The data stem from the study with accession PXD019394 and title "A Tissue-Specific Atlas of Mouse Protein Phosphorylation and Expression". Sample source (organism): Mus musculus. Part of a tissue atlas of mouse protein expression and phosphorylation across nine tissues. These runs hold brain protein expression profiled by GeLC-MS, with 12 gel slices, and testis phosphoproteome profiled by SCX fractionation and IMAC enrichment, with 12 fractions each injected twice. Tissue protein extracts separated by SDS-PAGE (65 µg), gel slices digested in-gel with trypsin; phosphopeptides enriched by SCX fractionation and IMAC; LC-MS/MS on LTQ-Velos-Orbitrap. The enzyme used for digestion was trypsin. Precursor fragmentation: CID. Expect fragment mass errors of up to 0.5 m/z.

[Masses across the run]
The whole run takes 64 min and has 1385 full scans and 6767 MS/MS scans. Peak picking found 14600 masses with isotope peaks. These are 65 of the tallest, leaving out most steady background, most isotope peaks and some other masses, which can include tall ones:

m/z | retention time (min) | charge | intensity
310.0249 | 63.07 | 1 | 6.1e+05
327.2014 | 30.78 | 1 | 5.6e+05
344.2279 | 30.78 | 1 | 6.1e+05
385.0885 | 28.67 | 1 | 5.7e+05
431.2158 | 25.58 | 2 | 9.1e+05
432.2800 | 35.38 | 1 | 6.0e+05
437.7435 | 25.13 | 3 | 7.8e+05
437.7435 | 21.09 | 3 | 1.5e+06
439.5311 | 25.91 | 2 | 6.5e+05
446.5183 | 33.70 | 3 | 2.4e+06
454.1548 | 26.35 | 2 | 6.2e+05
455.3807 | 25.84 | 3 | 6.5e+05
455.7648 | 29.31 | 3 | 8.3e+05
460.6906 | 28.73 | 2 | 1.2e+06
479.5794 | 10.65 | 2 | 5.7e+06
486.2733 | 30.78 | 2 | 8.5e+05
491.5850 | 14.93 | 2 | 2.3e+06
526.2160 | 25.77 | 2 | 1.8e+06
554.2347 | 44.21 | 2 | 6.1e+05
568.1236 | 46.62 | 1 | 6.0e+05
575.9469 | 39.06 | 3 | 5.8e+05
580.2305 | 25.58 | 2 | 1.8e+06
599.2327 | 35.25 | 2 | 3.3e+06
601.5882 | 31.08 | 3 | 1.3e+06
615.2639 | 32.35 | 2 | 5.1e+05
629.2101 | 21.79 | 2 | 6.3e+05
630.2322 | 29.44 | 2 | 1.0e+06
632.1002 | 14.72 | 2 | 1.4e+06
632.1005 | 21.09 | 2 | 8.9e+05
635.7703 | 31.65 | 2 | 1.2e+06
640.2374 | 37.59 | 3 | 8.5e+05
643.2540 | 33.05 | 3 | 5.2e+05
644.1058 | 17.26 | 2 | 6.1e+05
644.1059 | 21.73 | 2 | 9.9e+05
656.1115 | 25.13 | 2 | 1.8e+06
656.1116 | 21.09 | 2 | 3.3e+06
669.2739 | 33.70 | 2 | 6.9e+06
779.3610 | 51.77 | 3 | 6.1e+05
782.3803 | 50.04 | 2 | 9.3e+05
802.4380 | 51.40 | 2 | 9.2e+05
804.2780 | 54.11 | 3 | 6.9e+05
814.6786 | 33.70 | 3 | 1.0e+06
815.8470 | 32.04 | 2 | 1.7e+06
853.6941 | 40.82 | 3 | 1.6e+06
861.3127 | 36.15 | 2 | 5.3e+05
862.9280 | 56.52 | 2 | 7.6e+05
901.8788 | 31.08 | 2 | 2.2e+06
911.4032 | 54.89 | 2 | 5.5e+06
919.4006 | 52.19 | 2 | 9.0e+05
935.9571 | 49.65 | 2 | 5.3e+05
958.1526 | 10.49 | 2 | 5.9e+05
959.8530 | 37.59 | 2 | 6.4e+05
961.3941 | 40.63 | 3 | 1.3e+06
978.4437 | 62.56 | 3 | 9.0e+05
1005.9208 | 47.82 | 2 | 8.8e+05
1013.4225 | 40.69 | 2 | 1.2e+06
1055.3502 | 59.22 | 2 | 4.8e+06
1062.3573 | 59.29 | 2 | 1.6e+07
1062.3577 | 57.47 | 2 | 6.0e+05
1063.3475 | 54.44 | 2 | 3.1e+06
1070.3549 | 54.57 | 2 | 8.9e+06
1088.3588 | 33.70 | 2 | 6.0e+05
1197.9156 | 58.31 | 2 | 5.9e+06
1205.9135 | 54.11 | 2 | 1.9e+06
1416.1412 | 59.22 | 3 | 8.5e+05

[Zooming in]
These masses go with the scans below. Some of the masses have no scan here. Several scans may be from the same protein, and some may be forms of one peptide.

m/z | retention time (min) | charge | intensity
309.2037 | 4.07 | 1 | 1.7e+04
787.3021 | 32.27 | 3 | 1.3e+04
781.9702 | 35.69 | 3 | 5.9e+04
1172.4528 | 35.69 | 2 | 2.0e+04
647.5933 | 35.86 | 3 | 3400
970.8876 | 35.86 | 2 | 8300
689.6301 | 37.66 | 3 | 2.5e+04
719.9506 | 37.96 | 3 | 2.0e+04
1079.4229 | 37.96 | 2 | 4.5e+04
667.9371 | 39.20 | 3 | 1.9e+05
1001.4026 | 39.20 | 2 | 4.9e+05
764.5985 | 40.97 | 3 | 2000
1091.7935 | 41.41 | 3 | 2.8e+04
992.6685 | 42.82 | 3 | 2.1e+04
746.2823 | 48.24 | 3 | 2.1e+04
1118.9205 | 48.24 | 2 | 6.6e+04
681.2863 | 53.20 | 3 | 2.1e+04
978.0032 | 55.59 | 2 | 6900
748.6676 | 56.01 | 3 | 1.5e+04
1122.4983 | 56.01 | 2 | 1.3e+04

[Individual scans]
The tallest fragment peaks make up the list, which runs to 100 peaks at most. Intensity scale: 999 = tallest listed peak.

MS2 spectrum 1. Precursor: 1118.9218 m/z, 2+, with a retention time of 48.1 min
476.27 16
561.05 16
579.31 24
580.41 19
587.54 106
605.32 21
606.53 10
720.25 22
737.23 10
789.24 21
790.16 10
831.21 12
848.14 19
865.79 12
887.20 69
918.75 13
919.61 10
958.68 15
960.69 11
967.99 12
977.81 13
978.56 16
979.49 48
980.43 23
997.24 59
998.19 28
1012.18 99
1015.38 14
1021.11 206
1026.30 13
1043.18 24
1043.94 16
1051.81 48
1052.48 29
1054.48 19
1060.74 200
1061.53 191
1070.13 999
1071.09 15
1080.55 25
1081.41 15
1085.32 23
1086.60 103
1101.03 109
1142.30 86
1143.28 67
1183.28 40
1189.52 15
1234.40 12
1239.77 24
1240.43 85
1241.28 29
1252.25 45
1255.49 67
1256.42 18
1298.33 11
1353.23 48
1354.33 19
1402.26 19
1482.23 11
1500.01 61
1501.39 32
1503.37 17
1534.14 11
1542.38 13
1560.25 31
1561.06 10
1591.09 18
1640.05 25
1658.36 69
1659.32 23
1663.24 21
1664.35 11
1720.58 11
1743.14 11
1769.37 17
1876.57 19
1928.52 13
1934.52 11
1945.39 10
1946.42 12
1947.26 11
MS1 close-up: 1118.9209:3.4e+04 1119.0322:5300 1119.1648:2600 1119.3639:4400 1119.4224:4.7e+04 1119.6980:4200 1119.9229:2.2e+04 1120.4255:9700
Leading candidate: SSQFEGTFLGS[Phospho]ES[Phospho]DEDSVR
Posterior probability: 98%
Competing matches: none in contention
Protein: Histone-lysine N-methyltransferase SETD2 (Setd2, E9Q5F9)
Fragment assignments:
605.32  y_5
887.20  y_7
1183.28  y_9
1240.43  y_10
1353.23  y_11
1658.36  y_14
579.31  b_5
997.24  b_9
789.24  y_7-98
1085.32  y_9-98
1142.30  y_10-98
1255.49  y_11-98
1503.37  y_13-98
979.49  b_9-18
1252.25  b_12-98
1663.24  b_15-98
1070.13  precursor-98(2+)
790.16  y_7-98 M+1
1143.28  y_10-98 M+1
1241.28  y_10 M+1
1256.42  y_11-98 M+1
1354.33  y_11 M+1
1659.32  y_14 M+1
1664.35  b_15-98 M+1

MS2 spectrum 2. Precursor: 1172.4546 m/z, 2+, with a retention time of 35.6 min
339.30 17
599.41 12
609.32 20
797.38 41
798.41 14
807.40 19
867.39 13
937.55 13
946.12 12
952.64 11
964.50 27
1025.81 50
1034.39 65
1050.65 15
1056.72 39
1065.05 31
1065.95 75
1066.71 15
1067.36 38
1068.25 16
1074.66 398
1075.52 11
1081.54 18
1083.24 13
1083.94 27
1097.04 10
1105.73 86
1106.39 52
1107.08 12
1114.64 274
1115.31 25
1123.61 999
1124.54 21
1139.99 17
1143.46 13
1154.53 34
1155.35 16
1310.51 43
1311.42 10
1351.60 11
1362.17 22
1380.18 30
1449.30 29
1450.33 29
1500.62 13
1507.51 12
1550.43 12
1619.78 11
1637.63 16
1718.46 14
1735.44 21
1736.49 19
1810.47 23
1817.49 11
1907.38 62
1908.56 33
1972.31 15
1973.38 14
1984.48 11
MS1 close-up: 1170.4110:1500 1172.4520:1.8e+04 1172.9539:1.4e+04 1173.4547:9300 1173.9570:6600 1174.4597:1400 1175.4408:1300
Leading candidate: RLS[Phospho]GDS[Phospho]EEMSQS[Phospho]PTGLGQPK
Posterior probability: 95%
Competing matches: none in contention
Protein: Bromodomain adjacent to zinc finger domain protein 2A (Baz2a, Q91YE5)
Fragment assignments:
797.38  y_8
964.50  y_9
1310.51  y_12
1735.44  y_15
609.32  b_5
1034.39  b_8
1380.18  b_11
1081.54  y_11-98
1637.63  y_15-98
339.30  b_3-98
807.40  b_7-98
1067.36  b_9-98
1154.53  b_10-98
1449.30  b_12-98
1817.49  b_16-98
1123.61  precursor-98(2+)
798.41  y_8 M+1
1068.25  b_9-98 M+1
1155.35  b_10-98 M+1
1311.42  y_12 M+1
1450.33  b_12-98 M+1
1736.49  y_15 M+1

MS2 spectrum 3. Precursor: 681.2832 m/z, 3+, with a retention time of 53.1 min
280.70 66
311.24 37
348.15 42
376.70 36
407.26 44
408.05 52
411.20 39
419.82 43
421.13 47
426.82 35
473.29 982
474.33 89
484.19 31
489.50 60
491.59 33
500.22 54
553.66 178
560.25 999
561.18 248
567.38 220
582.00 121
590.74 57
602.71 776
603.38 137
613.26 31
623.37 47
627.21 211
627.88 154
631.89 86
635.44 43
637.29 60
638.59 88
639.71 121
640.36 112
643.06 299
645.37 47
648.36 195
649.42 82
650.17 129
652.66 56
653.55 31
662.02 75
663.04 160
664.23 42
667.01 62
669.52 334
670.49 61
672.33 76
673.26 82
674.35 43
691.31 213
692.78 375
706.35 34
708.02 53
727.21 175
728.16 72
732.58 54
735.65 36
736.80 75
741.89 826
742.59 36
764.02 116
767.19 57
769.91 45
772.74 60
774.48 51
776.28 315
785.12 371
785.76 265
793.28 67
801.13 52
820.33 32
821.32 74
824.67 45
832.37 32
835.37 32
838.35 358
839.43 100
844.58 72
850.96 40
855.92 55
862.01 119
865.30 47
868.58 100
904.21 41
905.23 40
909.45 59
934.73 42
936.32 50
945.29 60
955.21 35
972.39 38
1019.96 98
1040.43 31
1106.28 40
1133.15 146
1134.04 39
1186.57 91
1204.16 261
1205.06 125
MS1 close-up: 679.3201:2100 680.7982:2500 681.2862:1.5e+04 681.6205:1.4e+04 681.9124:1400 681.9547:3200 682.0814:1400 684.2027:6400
Leading candidate: S[Phospho]QSQAS[Phospho]LTGLAFMSPSNR
Posterior probability: 55%
Competing matches: SQS[Phospho]QAS[Phospho]LTGLAFMSPSNR, 30%; S[Phospho]QS[Phospho]QASLTGLAFMSPSNR, 5%
Protein: Cingulin (Cgn, P59242)
Fragment assignments (top candidate):
473.29  y_4
560.25  y_5
691.31  y_6
838.35  y_7
909.45  y_8
590.74  y_11(2+)
567.38  b_10(2+)
602.71  b_11(2+)
741.89  b_13(2+)
785.76  b_14(2+)
673.26  y_6-18
820.33  y_7-18
484.19  b_5-98
865.30  b_8-98
945.29  b_8-18
553.66  b_11-98(2+)
627.21  b_12-98(2+)
692.78  b_13-98(2+)
776.28  b_14-18(2+)
868.58  b_16-18(2+)
582.00  y_11-18(2+) or b_5
474.33  y_4 M+1
561.18  y_5 M+1
839.43  y_7 M+1

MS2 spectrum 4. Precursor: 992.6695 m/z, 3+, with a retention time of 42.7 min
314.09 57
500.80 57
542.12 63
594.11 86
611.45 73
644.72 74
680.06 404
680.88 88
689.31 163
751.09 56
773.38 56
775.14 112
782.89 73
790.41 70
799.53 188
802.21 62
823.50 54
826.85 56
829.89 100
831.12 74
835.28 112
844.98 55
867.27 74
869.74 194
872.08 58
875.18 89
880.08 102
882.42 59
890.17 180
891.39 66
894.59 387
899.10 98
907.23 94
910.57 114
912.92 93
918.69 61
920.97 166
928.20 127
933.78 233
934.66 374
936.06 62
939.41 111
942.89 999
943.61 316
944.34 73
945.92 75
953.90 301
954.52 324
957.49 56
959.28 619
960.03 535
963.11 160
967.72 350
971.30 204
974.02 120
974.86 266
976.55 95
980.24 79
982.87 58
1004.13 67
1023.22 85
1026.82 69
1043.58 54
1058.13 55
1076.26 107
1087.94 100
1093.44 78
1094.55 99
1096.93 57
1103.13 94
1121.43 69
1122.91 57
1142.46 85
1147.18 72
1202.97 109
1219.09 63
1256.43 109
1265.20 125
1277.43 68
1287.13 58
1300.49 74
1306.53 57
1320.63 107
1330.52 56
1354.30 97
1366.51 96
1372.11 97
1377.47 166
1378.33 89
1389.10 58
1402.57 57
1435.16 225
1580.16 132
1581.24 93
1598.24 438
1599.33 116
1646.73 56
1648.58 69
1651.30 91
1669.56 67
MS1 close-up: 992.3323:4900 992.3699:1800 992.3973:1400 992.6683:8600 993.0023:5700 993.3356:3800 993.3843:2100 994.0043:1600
Leading candidate: FQQMDDDLPESAPES[Phospho]EGES[Phospho]EEEDDS as its M+1 isotope
Posterior probability: 90%
Competing matches: none in contention
Protein: mRNA turnover protein 4 homolog (Mrto4, Q9D0I8)
Fragment assignments:
594.11  y_5
890.17  y_7
1076.26  y_9
1372.11  y_11
1598.24  y_13
1669.56  y_14
880.08  b_7
1306.53  b_11
1377.47  b_12
689.31  b_12(2+)
802.21  b_14(2+)
1043.58  b_18(2+)
1320.63  b_22(2+)
872.08  y_7-18
1058.13  y_9-18
1354.30  y_11-18
680.06  b_12-18(2+)
1142.46  b_20-98(2+)
959.28  precursor-98(3+)
1378.33  b_12 M+1
1599.33  y_13 M+1

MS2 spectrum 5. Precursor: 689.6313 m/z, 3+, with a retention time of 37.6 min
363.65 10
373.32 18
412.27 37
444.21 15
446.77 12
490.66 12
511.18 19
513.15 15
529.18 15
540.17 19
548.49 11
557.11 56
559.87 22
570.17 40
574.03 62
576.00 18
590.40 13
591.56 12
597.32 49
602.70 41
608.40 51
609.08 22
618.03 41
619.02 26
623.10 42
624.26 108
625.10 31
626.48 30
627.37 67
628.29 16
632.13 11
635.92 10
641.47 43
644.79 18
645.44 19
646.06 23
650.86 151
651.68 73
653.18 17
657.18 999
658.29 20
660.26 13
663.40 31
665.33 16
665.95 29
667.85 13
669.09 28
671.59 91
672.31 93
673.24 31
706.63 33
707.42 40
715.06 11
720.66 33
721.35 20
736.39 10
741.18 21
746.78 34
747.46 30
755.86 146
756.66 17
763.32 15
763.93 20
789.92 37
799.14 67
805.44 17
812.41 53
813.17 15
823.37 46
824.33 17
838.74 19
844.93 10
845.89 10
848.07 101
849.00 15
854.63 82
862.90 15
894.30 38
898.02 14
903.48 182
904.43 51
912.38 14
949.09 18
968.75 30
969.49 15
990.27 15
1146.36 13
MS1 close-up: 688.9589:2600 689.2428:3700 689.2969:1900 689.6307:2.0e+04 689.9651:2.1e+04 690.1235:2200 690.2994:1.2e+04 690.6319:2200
Leading candidate: MLQALS[Phospho]PKQS[Phospho]PVSS[Phospho]PTR
Posterior probability: 80%
Competing matches: MLQALS[Phospho]PKQS[Phospho]PVSSPT[Phospho]R, 10%; MLQALS[Phospho]PKQS[Phospho]PVS[Phospho]SPTR, 5%
Protein: Choline-phosphate cytidylyltransferase B (Pcyt1b, Q811Q9)
Fragment assignments (top candidate):
627.37  y_5
823.37  y_7
624.26  y_10(2+)
672.31  y_11(2+)
812.41  y_13(2+)
671.59  b_11(2+)
626.48  b_6-98
574.03  b_10-98(2+)
848.07  y_14(2+) or b_14(2+)
657.18  precursor-98(3+)
824.33  y_7 M+1

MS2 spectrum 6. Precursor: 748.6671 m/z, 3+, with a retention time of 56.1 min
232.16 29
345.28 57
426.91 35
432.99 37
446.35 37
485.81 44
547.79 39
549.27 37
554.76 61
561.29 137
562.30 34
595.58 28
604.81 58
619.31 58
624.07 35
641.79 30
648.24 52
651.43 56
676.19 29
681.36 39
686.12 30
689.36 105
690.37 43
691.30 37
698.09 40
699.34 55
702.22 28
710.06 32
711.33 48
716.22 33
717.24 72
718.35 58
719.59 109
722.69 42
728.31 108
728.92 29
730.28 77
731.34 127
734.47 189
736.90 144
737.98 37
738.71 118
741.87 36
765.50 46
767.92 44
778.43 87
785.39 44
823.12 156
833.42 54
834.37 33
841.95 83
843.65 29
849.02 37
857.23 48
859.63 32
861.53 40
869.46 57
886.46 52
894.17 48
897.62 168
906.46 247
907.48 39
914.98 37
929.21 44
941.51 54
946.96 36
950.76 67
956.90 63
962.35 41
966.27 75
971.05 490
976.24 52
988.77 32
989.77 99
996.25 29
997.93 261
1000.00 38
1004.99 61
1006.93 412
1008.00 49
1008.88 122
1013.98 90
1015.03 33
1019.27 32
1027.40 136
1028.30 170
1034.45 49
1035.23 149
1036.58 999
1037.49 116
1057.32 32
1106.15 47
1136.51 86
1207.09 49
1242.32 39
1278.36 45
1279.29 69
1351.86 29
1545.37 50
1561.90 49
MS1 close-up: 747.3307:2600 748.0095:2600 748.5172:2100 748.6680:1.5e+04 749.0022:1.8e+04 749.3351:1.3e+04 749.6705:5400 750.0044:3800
Leading candidate: [Carbamyl]-EMEENFALEAANYQDTIGR
Posterior probability: 90%
Competing matches: none in contention
Protein: Vimentin (Vim, P20152)
Fragment assignments:
232.16  y_2
446.35  y_4
561.29  y_5
689.36  y_6
554.76  y_10(2+)
619.31  y_11(2+)
711.33  y_13(2+)
841.95  y_15(2+)
906.46  y_16(2+)
971.05  y_17(2+)
1036.58  y_18(2+)
676.19  b_5
1136.51  b_9
778.43  b_13(2+)
1006.93  b_17(2+)
1035.23  b_18(2+)
897.62  y_16-18(2+)
997.93  b_17-18(2+)
1027.40  y_18-18(2+) or b_18-17(2+)
690.37  y_6 M+1

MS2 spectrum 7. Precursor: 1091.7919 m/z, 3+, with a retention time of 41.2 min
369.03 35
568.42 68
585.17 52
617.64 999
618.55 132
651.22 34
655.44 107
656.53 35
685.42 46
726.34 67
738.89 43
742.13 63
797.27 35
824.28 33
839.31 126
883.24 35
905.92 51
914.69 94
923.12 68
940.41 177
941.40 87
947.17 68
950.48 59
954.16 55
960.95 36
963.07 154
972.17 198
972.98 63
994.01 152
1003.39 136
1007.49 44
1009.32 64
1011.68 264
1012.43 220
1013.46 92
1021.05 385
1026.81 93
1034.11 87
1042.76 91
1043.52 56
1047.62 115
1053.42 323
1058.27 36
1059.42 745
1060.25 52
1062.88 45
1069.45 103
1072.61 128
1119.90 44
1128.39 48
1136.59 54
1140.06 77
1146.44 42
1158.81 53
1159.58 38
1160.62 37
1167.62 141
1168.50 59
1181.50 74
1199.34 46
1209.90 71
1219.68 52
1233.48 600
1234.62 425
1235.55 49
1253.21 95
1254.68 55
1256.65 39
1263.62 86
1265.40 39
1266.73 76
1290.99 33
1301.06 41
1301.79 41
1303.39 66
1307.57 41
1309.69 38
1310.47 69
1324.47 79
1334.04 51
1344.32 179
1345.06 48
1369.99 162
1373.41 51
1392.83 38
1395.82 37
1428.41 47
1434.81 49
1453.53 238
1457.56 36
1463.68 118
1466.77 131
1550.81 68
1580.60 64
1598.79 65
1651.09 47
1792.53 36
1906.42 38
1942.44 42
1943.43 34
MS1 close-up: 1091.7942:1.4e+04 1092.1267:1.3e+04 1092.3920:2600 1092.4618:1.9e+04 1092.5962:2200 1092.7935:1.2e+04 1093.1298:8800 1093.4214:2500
Leading candidate: AEPAS[Phospho]PDS[Phospho]PKGS[Phospho]SETETEPPVTLASGPAPAR
Posterior probability: 35%
Competing matches: AEPAS[Phospho]PDS[Phospho]PKGSS[Phospho]ETETEPPVTLASGPAPAR, 20%; AEPASPDS[Phospho]PKGS[Phospho]S[Phospho]ETETEPPVTLASGPAPAR, 15%; AEPAS[Phospho]PDSPKGS[Phospho]S[Phospho]ETETEPPVTLASGPAPAR, 10%
Protein: Steroid hormone receptor ERR1 (Esrra, O08580)
Fragment assignments (top candidate):
568.42  y_6
655.44  y_7
839.31  y_9
940.41  y_10
1136.59  y_12
1233.48  y_13
617.64  y_13(2+)
1463.68  y_15
1263.62  y_24(2+)
1369.99  y_26(2+)
1453.53  y_27(2+)
369.03  b_4
1580.60  b_14
905.92  b_16(2+)
1021.05  b_18(2+)
1069.45  b_19(2+)
1167.62  b_21(2+)
1792.53  b_16-18
972.17  b_18-98(2+)
1011.68  b_18-18(2+)
1059.42  precursor-98(3+)
656.53  y_7 M+1
941.40  y_10 M+1
1234.62  y_13 M+1

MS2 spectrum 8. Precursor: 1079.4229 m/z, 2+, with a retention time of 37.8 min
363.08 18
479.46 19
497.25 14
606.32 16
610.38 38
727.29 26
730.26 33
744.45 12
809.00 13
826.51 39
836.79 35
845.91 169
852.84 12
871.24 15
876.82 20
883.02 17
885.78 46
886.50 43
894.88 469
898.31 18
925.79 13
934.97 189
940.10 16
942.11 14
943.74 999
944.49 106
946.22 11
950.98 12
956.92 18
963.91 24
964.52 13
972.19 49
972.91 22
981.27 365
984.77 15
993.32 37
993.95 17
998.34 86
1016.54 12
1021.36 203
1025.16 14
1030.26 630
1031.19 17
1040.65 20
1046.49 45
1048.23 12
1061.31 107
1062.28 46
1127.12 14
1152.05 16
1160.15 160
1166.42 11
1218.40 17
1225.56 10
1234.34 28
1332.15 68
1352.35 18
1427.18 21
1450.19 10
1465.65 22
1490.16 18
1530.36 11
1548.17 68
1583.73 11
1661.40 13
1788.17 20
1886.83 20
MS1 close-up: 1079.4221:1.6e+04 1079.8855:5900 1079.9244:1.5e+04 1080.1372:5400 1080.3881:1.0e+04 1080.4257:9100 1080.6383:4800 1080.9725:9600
Leading candidate: TAVPQLSEGDGYS[Phospho]S[Phospho]ENTSR
Posterior probability: 90%
Competing matches: none in contention
Protein: Histone-lysine N-methyltransferase SETD2 (Setd2, E9Q5F9)
Fragment assignments:
1160.15  y_9
1332.15  y_11
1548.17  y_13
943.74  y_16(2+)
993.32  y_17(2+)
610.38  b_6
826.51  b_8
998.34  b_10
1234.34  y_11-98
894.88  y_16-98(2+)
934.97  y_16-18(2+)
944.49  y_17-98(2+)
981.27  b_10-17
1030.26  precursor-98(2+)

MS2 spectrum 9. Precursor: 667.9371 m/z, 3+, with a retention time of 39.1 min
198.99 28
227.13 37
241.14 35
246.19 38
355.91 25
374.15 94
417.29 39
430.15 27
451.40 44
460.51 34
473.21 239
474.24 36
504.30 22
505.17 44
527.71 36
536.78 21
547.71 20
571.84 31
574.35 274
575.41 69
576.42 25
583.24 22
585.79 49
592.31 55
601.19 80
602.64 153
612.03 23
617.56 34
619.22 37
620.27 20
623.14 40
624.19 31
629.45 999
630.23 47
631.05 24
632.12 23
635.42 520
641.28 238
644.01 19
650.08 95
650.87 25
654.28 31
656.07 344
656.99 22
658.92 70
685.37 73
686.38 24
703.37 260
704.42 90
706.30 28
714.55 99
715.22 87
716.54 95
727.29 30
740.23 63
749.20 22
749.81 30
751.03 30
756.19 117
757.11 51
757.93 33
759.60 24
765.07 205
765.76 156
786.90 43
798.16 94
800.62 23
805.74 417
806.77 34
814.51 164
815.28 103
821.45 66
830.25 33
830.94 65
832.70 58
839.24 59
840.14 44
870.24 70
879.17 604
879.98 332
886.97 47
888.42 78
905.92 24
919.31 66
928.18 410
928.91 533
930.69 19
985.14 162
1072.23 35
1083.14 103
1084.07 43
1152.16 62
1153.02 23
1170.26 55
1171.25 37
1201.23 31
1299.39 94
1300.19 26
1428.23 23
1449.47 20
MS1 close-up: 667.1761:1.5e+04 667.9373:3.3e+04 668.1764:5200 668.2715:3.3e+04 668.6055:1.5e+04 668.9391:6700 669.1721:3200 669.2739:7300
Leading candidate: IIYDS[Phospho]DS[Phospho]ESEETVQVK
Posterior probability: 95%
Competing matches: none in contention
Protein: Replication factor C subunit 1 (Rfc1, P35601)
Fragment assignments:
246.19  y_2
374.15  y_3
473.21  y_4
574.35  y_5
703.37  y_6
749.20  y_12(2+)
888.42  y_14(2+)
227.13  b_2
505.17  b_4
1170.26  b_9
585.79  b_9(2+)
1299.39  b_10
650.08  b_10(2+)
714.55  b_11(2+)
765.07  b_12(2+)
928.18  b_15(2+)
685.37  y_6-18
654.28  b_5-18
536.78  b_9-98(2+)
601.19  b_10-98(2+)
641.28  b_10-18(2+)
716.54  b_12-98(2+)
756.19  b_12-18(2+)
805.74  b_13-18(2+)
798.16  y_13-17(2+) or y_13-18(2+)
814.51  b_13(2+) or y_7-18
879.17  b_14(2+) or b_15-98(2+)
635.42  precursor-98(3+)
474.24  y_4 M+1
575.41  y_5 M+1
704.42  y_6 M+1
1171.25  b_9 M+1
1300.19  b_10 M+1

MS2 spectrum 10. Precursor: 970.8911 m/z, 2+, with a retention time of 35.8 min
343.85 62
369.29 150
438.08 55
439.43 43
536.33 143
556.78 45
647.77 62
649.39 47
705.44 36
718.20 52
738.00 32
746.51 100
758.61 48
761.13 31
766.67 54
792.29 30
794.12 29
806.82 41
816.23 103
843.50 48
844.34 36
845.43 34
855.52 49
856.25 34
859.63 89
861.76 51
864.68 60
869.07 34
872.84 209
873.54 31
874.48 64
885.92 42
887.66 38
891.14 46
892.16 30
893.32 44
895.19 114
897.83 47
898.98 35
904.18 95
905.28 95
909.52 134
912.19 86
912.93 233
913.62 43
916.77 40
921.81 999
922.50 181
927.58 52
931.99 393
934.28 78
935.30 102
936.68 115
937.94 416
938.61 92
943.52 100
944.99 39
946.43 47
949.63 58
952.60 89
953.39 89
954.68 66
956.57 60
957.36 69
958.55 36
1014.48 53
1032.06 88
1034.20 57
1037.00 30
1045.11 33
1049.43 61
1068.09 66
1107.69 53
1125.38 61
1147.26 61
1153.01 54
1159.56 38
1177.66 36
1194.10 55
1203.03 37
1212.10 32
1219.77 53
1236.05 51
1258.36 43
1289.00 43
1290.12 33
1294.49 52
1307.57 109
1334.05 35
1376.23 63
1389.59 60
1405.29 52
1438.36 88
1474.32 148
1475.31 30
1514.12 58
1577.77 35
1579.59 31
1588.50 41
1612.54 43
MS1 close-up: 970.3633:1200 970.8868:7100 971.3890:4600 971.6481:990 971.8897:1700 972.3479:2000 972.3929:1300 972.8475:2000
Leading candidate: LSQSSYQDSES[Phospho]LS[Phospho]PPR
Posterior probability: 95%
Competing matches: none in contention
Protein: Lamina-associated polypeptide 2, isoforms alpha/zeta (Tmpo, Q61033)
Fragment assignments:
369.29  y_3
536.33  y_4
816.23  y_6
1147.26  y_9
1438.36  y_11
1612.54  y_13
909.52  b_8
1125.38  b_10
718.20  y_6-98
934.28  y_8-98
1049.43  y_9-98
1307.57  b_12-98
1474.32  b_13-98
921.81  precursor-98(2+)
1475.31  b_13-98 M+1

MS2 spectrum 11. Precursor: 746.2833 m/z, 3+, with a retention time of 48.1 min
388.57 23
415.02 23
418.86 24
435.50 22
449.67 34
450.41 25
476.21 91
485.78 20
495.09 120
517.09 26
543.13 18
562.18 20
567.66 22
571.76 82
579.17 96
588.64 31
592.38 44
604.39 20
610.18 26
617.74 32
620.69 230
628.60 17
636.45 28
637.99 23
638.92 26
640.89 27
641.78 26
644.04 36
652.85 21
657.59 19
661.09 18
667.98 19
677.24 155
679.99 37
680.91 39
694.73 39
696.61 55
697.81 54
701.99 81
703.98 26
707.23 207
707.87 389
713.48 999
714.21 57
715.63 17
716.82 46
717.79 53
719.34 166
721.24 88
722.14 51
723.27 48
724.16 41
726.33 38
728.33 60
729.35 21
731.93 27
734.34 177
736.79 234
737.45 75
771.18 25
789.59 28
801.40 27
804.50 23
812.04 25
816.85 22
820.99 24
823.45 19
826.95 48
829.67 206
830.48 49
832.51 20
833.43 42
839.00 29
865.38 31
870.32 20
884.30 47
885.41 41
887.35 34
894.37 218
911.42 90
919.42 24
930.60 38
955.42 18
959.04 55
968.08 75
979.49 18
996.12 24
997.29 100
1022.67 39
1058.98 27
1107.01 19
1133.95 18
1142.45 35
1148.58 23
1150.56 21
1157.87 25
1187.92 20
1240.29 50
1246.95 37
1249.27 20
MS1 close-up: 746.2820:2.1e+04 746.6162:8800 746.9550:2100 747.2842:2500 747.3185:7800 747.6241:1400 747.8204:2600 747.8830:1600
Same neutral mass as scan 1, in a different charge state and at about the same time. Shared peaks include that scan's b_5, b_9, y_7 and y_10.
Leading candidate: SSQFEGTFLGS[Phospho]ES[Phospho]DEDSVR
Posterior probability: 95%
Competing matches: none in contention
Protein: Histone-lysine N-methyltransferase SETD2 (Setd2, E9Q5F9)
Fragment assignments:
476.21  y_4
887.35  y_7
1240.29  y_10
620.69  y_10(2+)
677.24  y_11(2+)
829.67  y_14(2+)
894.37  y_15(2+)
579.17  b_5
884.30  b_8
997.29  b_9
1142.45  y_10-98
571.76  y_10-98(2+)
701.99  y_12-98(2+)
719.34  b_7-18
713.48  precursor-98(3+)

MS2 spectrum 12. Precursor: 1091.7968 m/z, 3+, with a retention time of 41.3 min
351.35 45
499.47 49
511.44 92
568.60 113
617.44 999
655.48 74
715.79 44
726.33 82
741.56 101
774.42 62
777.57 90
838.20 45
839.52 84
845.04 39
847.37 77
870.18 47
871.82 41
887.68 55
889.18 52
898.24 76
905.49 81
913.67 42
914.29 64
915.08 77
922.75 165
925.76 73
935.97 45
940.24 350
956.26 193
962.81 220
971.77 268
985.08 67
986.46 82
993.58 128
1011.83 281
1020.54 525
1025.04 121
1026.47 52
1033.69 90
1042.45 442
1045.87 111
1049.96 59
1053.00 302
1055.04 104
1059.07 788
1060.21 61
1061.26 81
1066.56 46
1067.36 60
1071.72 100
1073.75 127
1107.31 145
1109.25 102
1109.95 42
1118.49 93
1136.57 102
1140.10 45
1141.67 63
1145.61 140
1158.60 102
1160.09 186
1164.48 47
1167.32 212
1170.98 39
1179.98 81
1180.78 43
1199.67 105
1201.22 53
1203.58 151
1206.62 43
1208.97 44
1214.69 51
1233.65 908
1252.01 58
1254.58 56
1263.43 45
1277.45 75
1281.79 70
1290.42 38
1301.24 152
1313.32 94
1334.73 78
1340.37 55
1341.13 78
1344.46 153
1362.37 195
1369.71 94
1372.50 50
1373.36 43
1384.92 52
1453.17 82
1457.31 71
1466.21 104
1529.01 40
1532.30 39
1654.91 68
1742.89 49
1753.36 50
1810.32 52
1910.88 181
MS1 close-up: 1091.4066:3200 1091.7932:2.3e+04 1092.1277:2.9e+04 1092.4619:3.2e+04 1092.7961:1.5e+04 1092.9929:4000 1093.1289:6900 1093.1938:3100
Leading candidate: AEPAS[Phospho]PDS[Phospho]PKGS[Phospho]SETETEPPVTLASGPAPAR
Posterior probability: 40%
Competing matches: AEPAS[Phospho]PDS[Phospho]PKGSS[Phospho]ETETEPPVTLASGPAPAR, 30%; AEPAS[Phospho]PDS[Phospho]PKGSSET[Phospho]ETEPPVTLASGPAPAR, 10%
Protein: Steroid hormone receptor ERR1 (Esrra, O08580)
Fragment assignments (top candidate):
940.24  y_10
1136.57  y_12
568.60  y_12(2+)
1233.65  y_13
617.44  y_13(2+)
1362.37  y_14
847.37  y_17(2+)
1067.36  y_21(2+)
1179.98  y_23(2+)
1263.43  y_24(2+)
1369.71  y_26(2+)
1453.17  y_27(2+)
1025.04  y_29(3+)
915.08  b_8
1140.10  b_10
1810.32  b_16
905.49  b_16(2+)
956.26  b_17(2+)
1167.32  b_21(2+)
1466.21  b_28(2+)
741.56  b_14-98(2+)
971.77  b_18-98(2+)
726.33  y_8 or b_13(2+)
1011.83  b_18-18(2+) or b_9
1020.54  b_18(2+) or b_19-98(2+)
1109.25  b_20-17(2+) or b_20-18(2+)
1118.49  b_21-98(2+) or y_12-18
1158.60  b_21-18(2+) or b_21-17(2+)
1301.24  b_24-17(2+) or b_24-18(2+)
1344.46  y_14-18 or b_25-18(2+)
1059.07  precursor-98(3+)

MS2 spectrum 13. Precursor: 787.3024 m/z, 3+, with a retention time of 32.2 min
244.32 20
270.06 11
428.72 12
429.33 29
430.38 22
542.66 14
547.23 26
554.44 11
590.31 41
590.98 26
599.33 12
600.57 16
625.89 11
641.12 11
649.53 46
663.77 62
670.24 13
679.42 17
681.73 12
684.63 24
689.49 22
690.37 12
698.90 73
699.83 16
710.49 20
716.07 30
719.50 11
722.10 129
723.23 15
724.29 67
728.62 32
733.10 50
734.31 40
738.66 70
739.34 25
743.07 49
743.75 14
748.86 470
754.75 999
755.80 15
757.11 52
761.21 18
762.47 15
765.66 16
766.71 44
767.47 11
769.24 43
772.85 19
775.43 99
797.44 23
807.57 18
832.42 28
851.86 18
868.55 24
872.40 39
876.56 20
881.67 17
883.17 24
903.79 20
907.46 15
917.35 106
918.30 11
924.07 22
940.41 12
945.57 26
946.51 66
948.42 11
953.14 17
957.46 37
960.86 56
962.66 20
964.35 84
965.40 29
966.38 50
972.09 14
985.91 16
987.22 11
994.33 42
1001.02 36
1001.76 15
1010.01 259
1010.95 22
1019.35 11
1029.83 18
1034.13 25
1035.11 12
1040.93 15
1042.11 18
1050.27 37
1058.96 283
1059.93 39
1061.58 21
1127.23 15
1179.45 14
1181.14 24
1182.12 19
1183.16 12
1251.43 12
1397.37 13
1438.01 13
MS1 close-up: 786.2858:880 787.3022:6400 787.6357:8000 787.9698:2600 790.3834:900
Compared with scan 2, this peptide measures about 15.99 Da heavier. Recurring here: scan 2's b_8, y_8 and y_9.
Leading candidate: RLS[Phospho]GDS[Phospho]EEM[Oxidation]SQS[Phospho]PTGLGQPK
Posterior probability: 90%
Competing matches: none in contention
Protein: Bromodomain adjacent to zinc finger domain protein 2A (Baz2a, Q91YE5)
Fragment assignments:
244.32  y_2
429.33  y_4
797.44  y_8
964.35  y_9
590.31  y_11(2+)
663.77  y_12(2+)
728.62  y_13(2+)
876.56  y_15(2+)
1034.13  b_8
698.90  b_11(2+)
966.38  b_16(2+)
1058.96  b_18(2+)
733.10  b_12-98(2+)
832.42  b_14-98(2+)
917.35  b_16-98(2+)
1010.01  b_18-98(2+)
754.75  precursor-98(3+)
965.40  y_9 M+1
1035.11  b_8 M+1

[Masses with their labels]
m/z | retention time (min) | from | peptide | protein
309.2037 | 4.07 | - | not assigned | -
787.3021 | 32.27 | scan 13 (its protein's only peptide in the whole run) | RLS[Phospho]GDS[Phospho]EEM[Oxidation]SQS[Phospho]PTGLGQPK | Baz2a (rests on one peptide)
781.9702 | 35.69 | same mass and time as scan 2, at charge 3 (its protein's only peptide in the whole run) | RLS[Phospho]GDS[Phospho]EEMSQS[Phospho]PTGLGQPK | Baz2a (rests on one peptide)
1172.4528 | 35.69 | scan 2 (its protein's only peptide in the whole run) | RLS[Phospho]GDS[Phospho]EEMSQS[Phospho]PTGLGQPK | Baz2a (rests on one peptide)
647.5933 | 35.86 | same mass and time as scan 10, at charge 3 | LSQSSYQDSES[Phospho]LS[Phospho]PPR | Tmpo
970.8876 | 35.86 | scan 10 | LSQSSYQDSES[Phospho]LS[Phospho]PPR | Tmpo
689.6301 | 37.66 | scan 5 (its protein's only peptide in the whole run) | MLQALS[Phospho]PKQS[Phospho]PVSS[Phospho]PTR (site uncertain) | Pcyt1b (rests on one peptide)
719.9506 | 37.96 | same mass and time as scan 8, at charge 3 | TAVPQLSEGDGYS[Phospho]S[Phospho]ENTSR | Setd2
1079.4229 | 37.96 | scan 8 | TAVPQLSEGDGYS[Phospho]S[Phospho]ENTSR | Setd2
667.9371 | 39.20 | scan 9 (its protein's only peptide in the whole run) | IIYDS[Phospho]DS[Phospho]ESEETVQVK | Rfc1 (rests on one peptide)
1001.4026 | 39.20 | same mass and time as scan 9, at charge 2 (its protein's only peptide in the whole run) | IIYDS[Phospho]DS[Phospho]ESEETVQVK | Rfc1 (rests on one peptide)
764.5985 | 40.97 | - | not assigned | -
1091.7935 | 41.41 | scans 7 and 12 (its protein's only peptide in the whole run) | AEPAS[Phospho]PDS[Phospho]PKGS[Phospho]SETETEPPVTLASGPAPAR (site uncertain) | Esrra (rests on one peptide)
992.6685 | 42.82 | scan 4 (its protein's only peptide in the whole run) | FQQMDDDLPESAPES[Phospho]EGES[Phospho]EEEDDS as its M+1 isotope | Mrto4 (rests on one peptide)
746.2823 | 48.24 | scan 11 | SSQFEGTFLGS[Phospho]ES[Phospho]DEDSVR | Setd2
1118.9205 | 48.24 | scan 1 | SSQFEGTFLGS[Phospho]ES[Phospho]DEDSVR | Setd2
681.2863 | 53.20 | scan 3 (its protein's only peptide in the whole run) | S[Phospho]QSQAS[Phospho]LTGLAFMSPSNR (site uncertain) | Cgn (rests on one peptide)
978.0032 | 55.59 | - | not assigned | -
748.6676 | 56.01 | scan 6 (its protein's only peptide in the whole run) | [Carbamyl]-EMEENFALEAANYQDTIGR | Vim (rests on one peptide)
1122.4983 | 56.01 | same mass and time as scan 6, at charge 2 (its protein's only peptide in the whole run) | [Carbamyl]-EMEENFALEAANYQDTIGR | Vim (rests on one peptide)

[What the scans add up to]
- Scans 1, 8 and 11: 2 peptides of Histone-lysine N-methyltransferase SETD2 (Setd2, E9Q5F9). These scans cover residues 312-330 and 1806-1824 of its 2537 residues.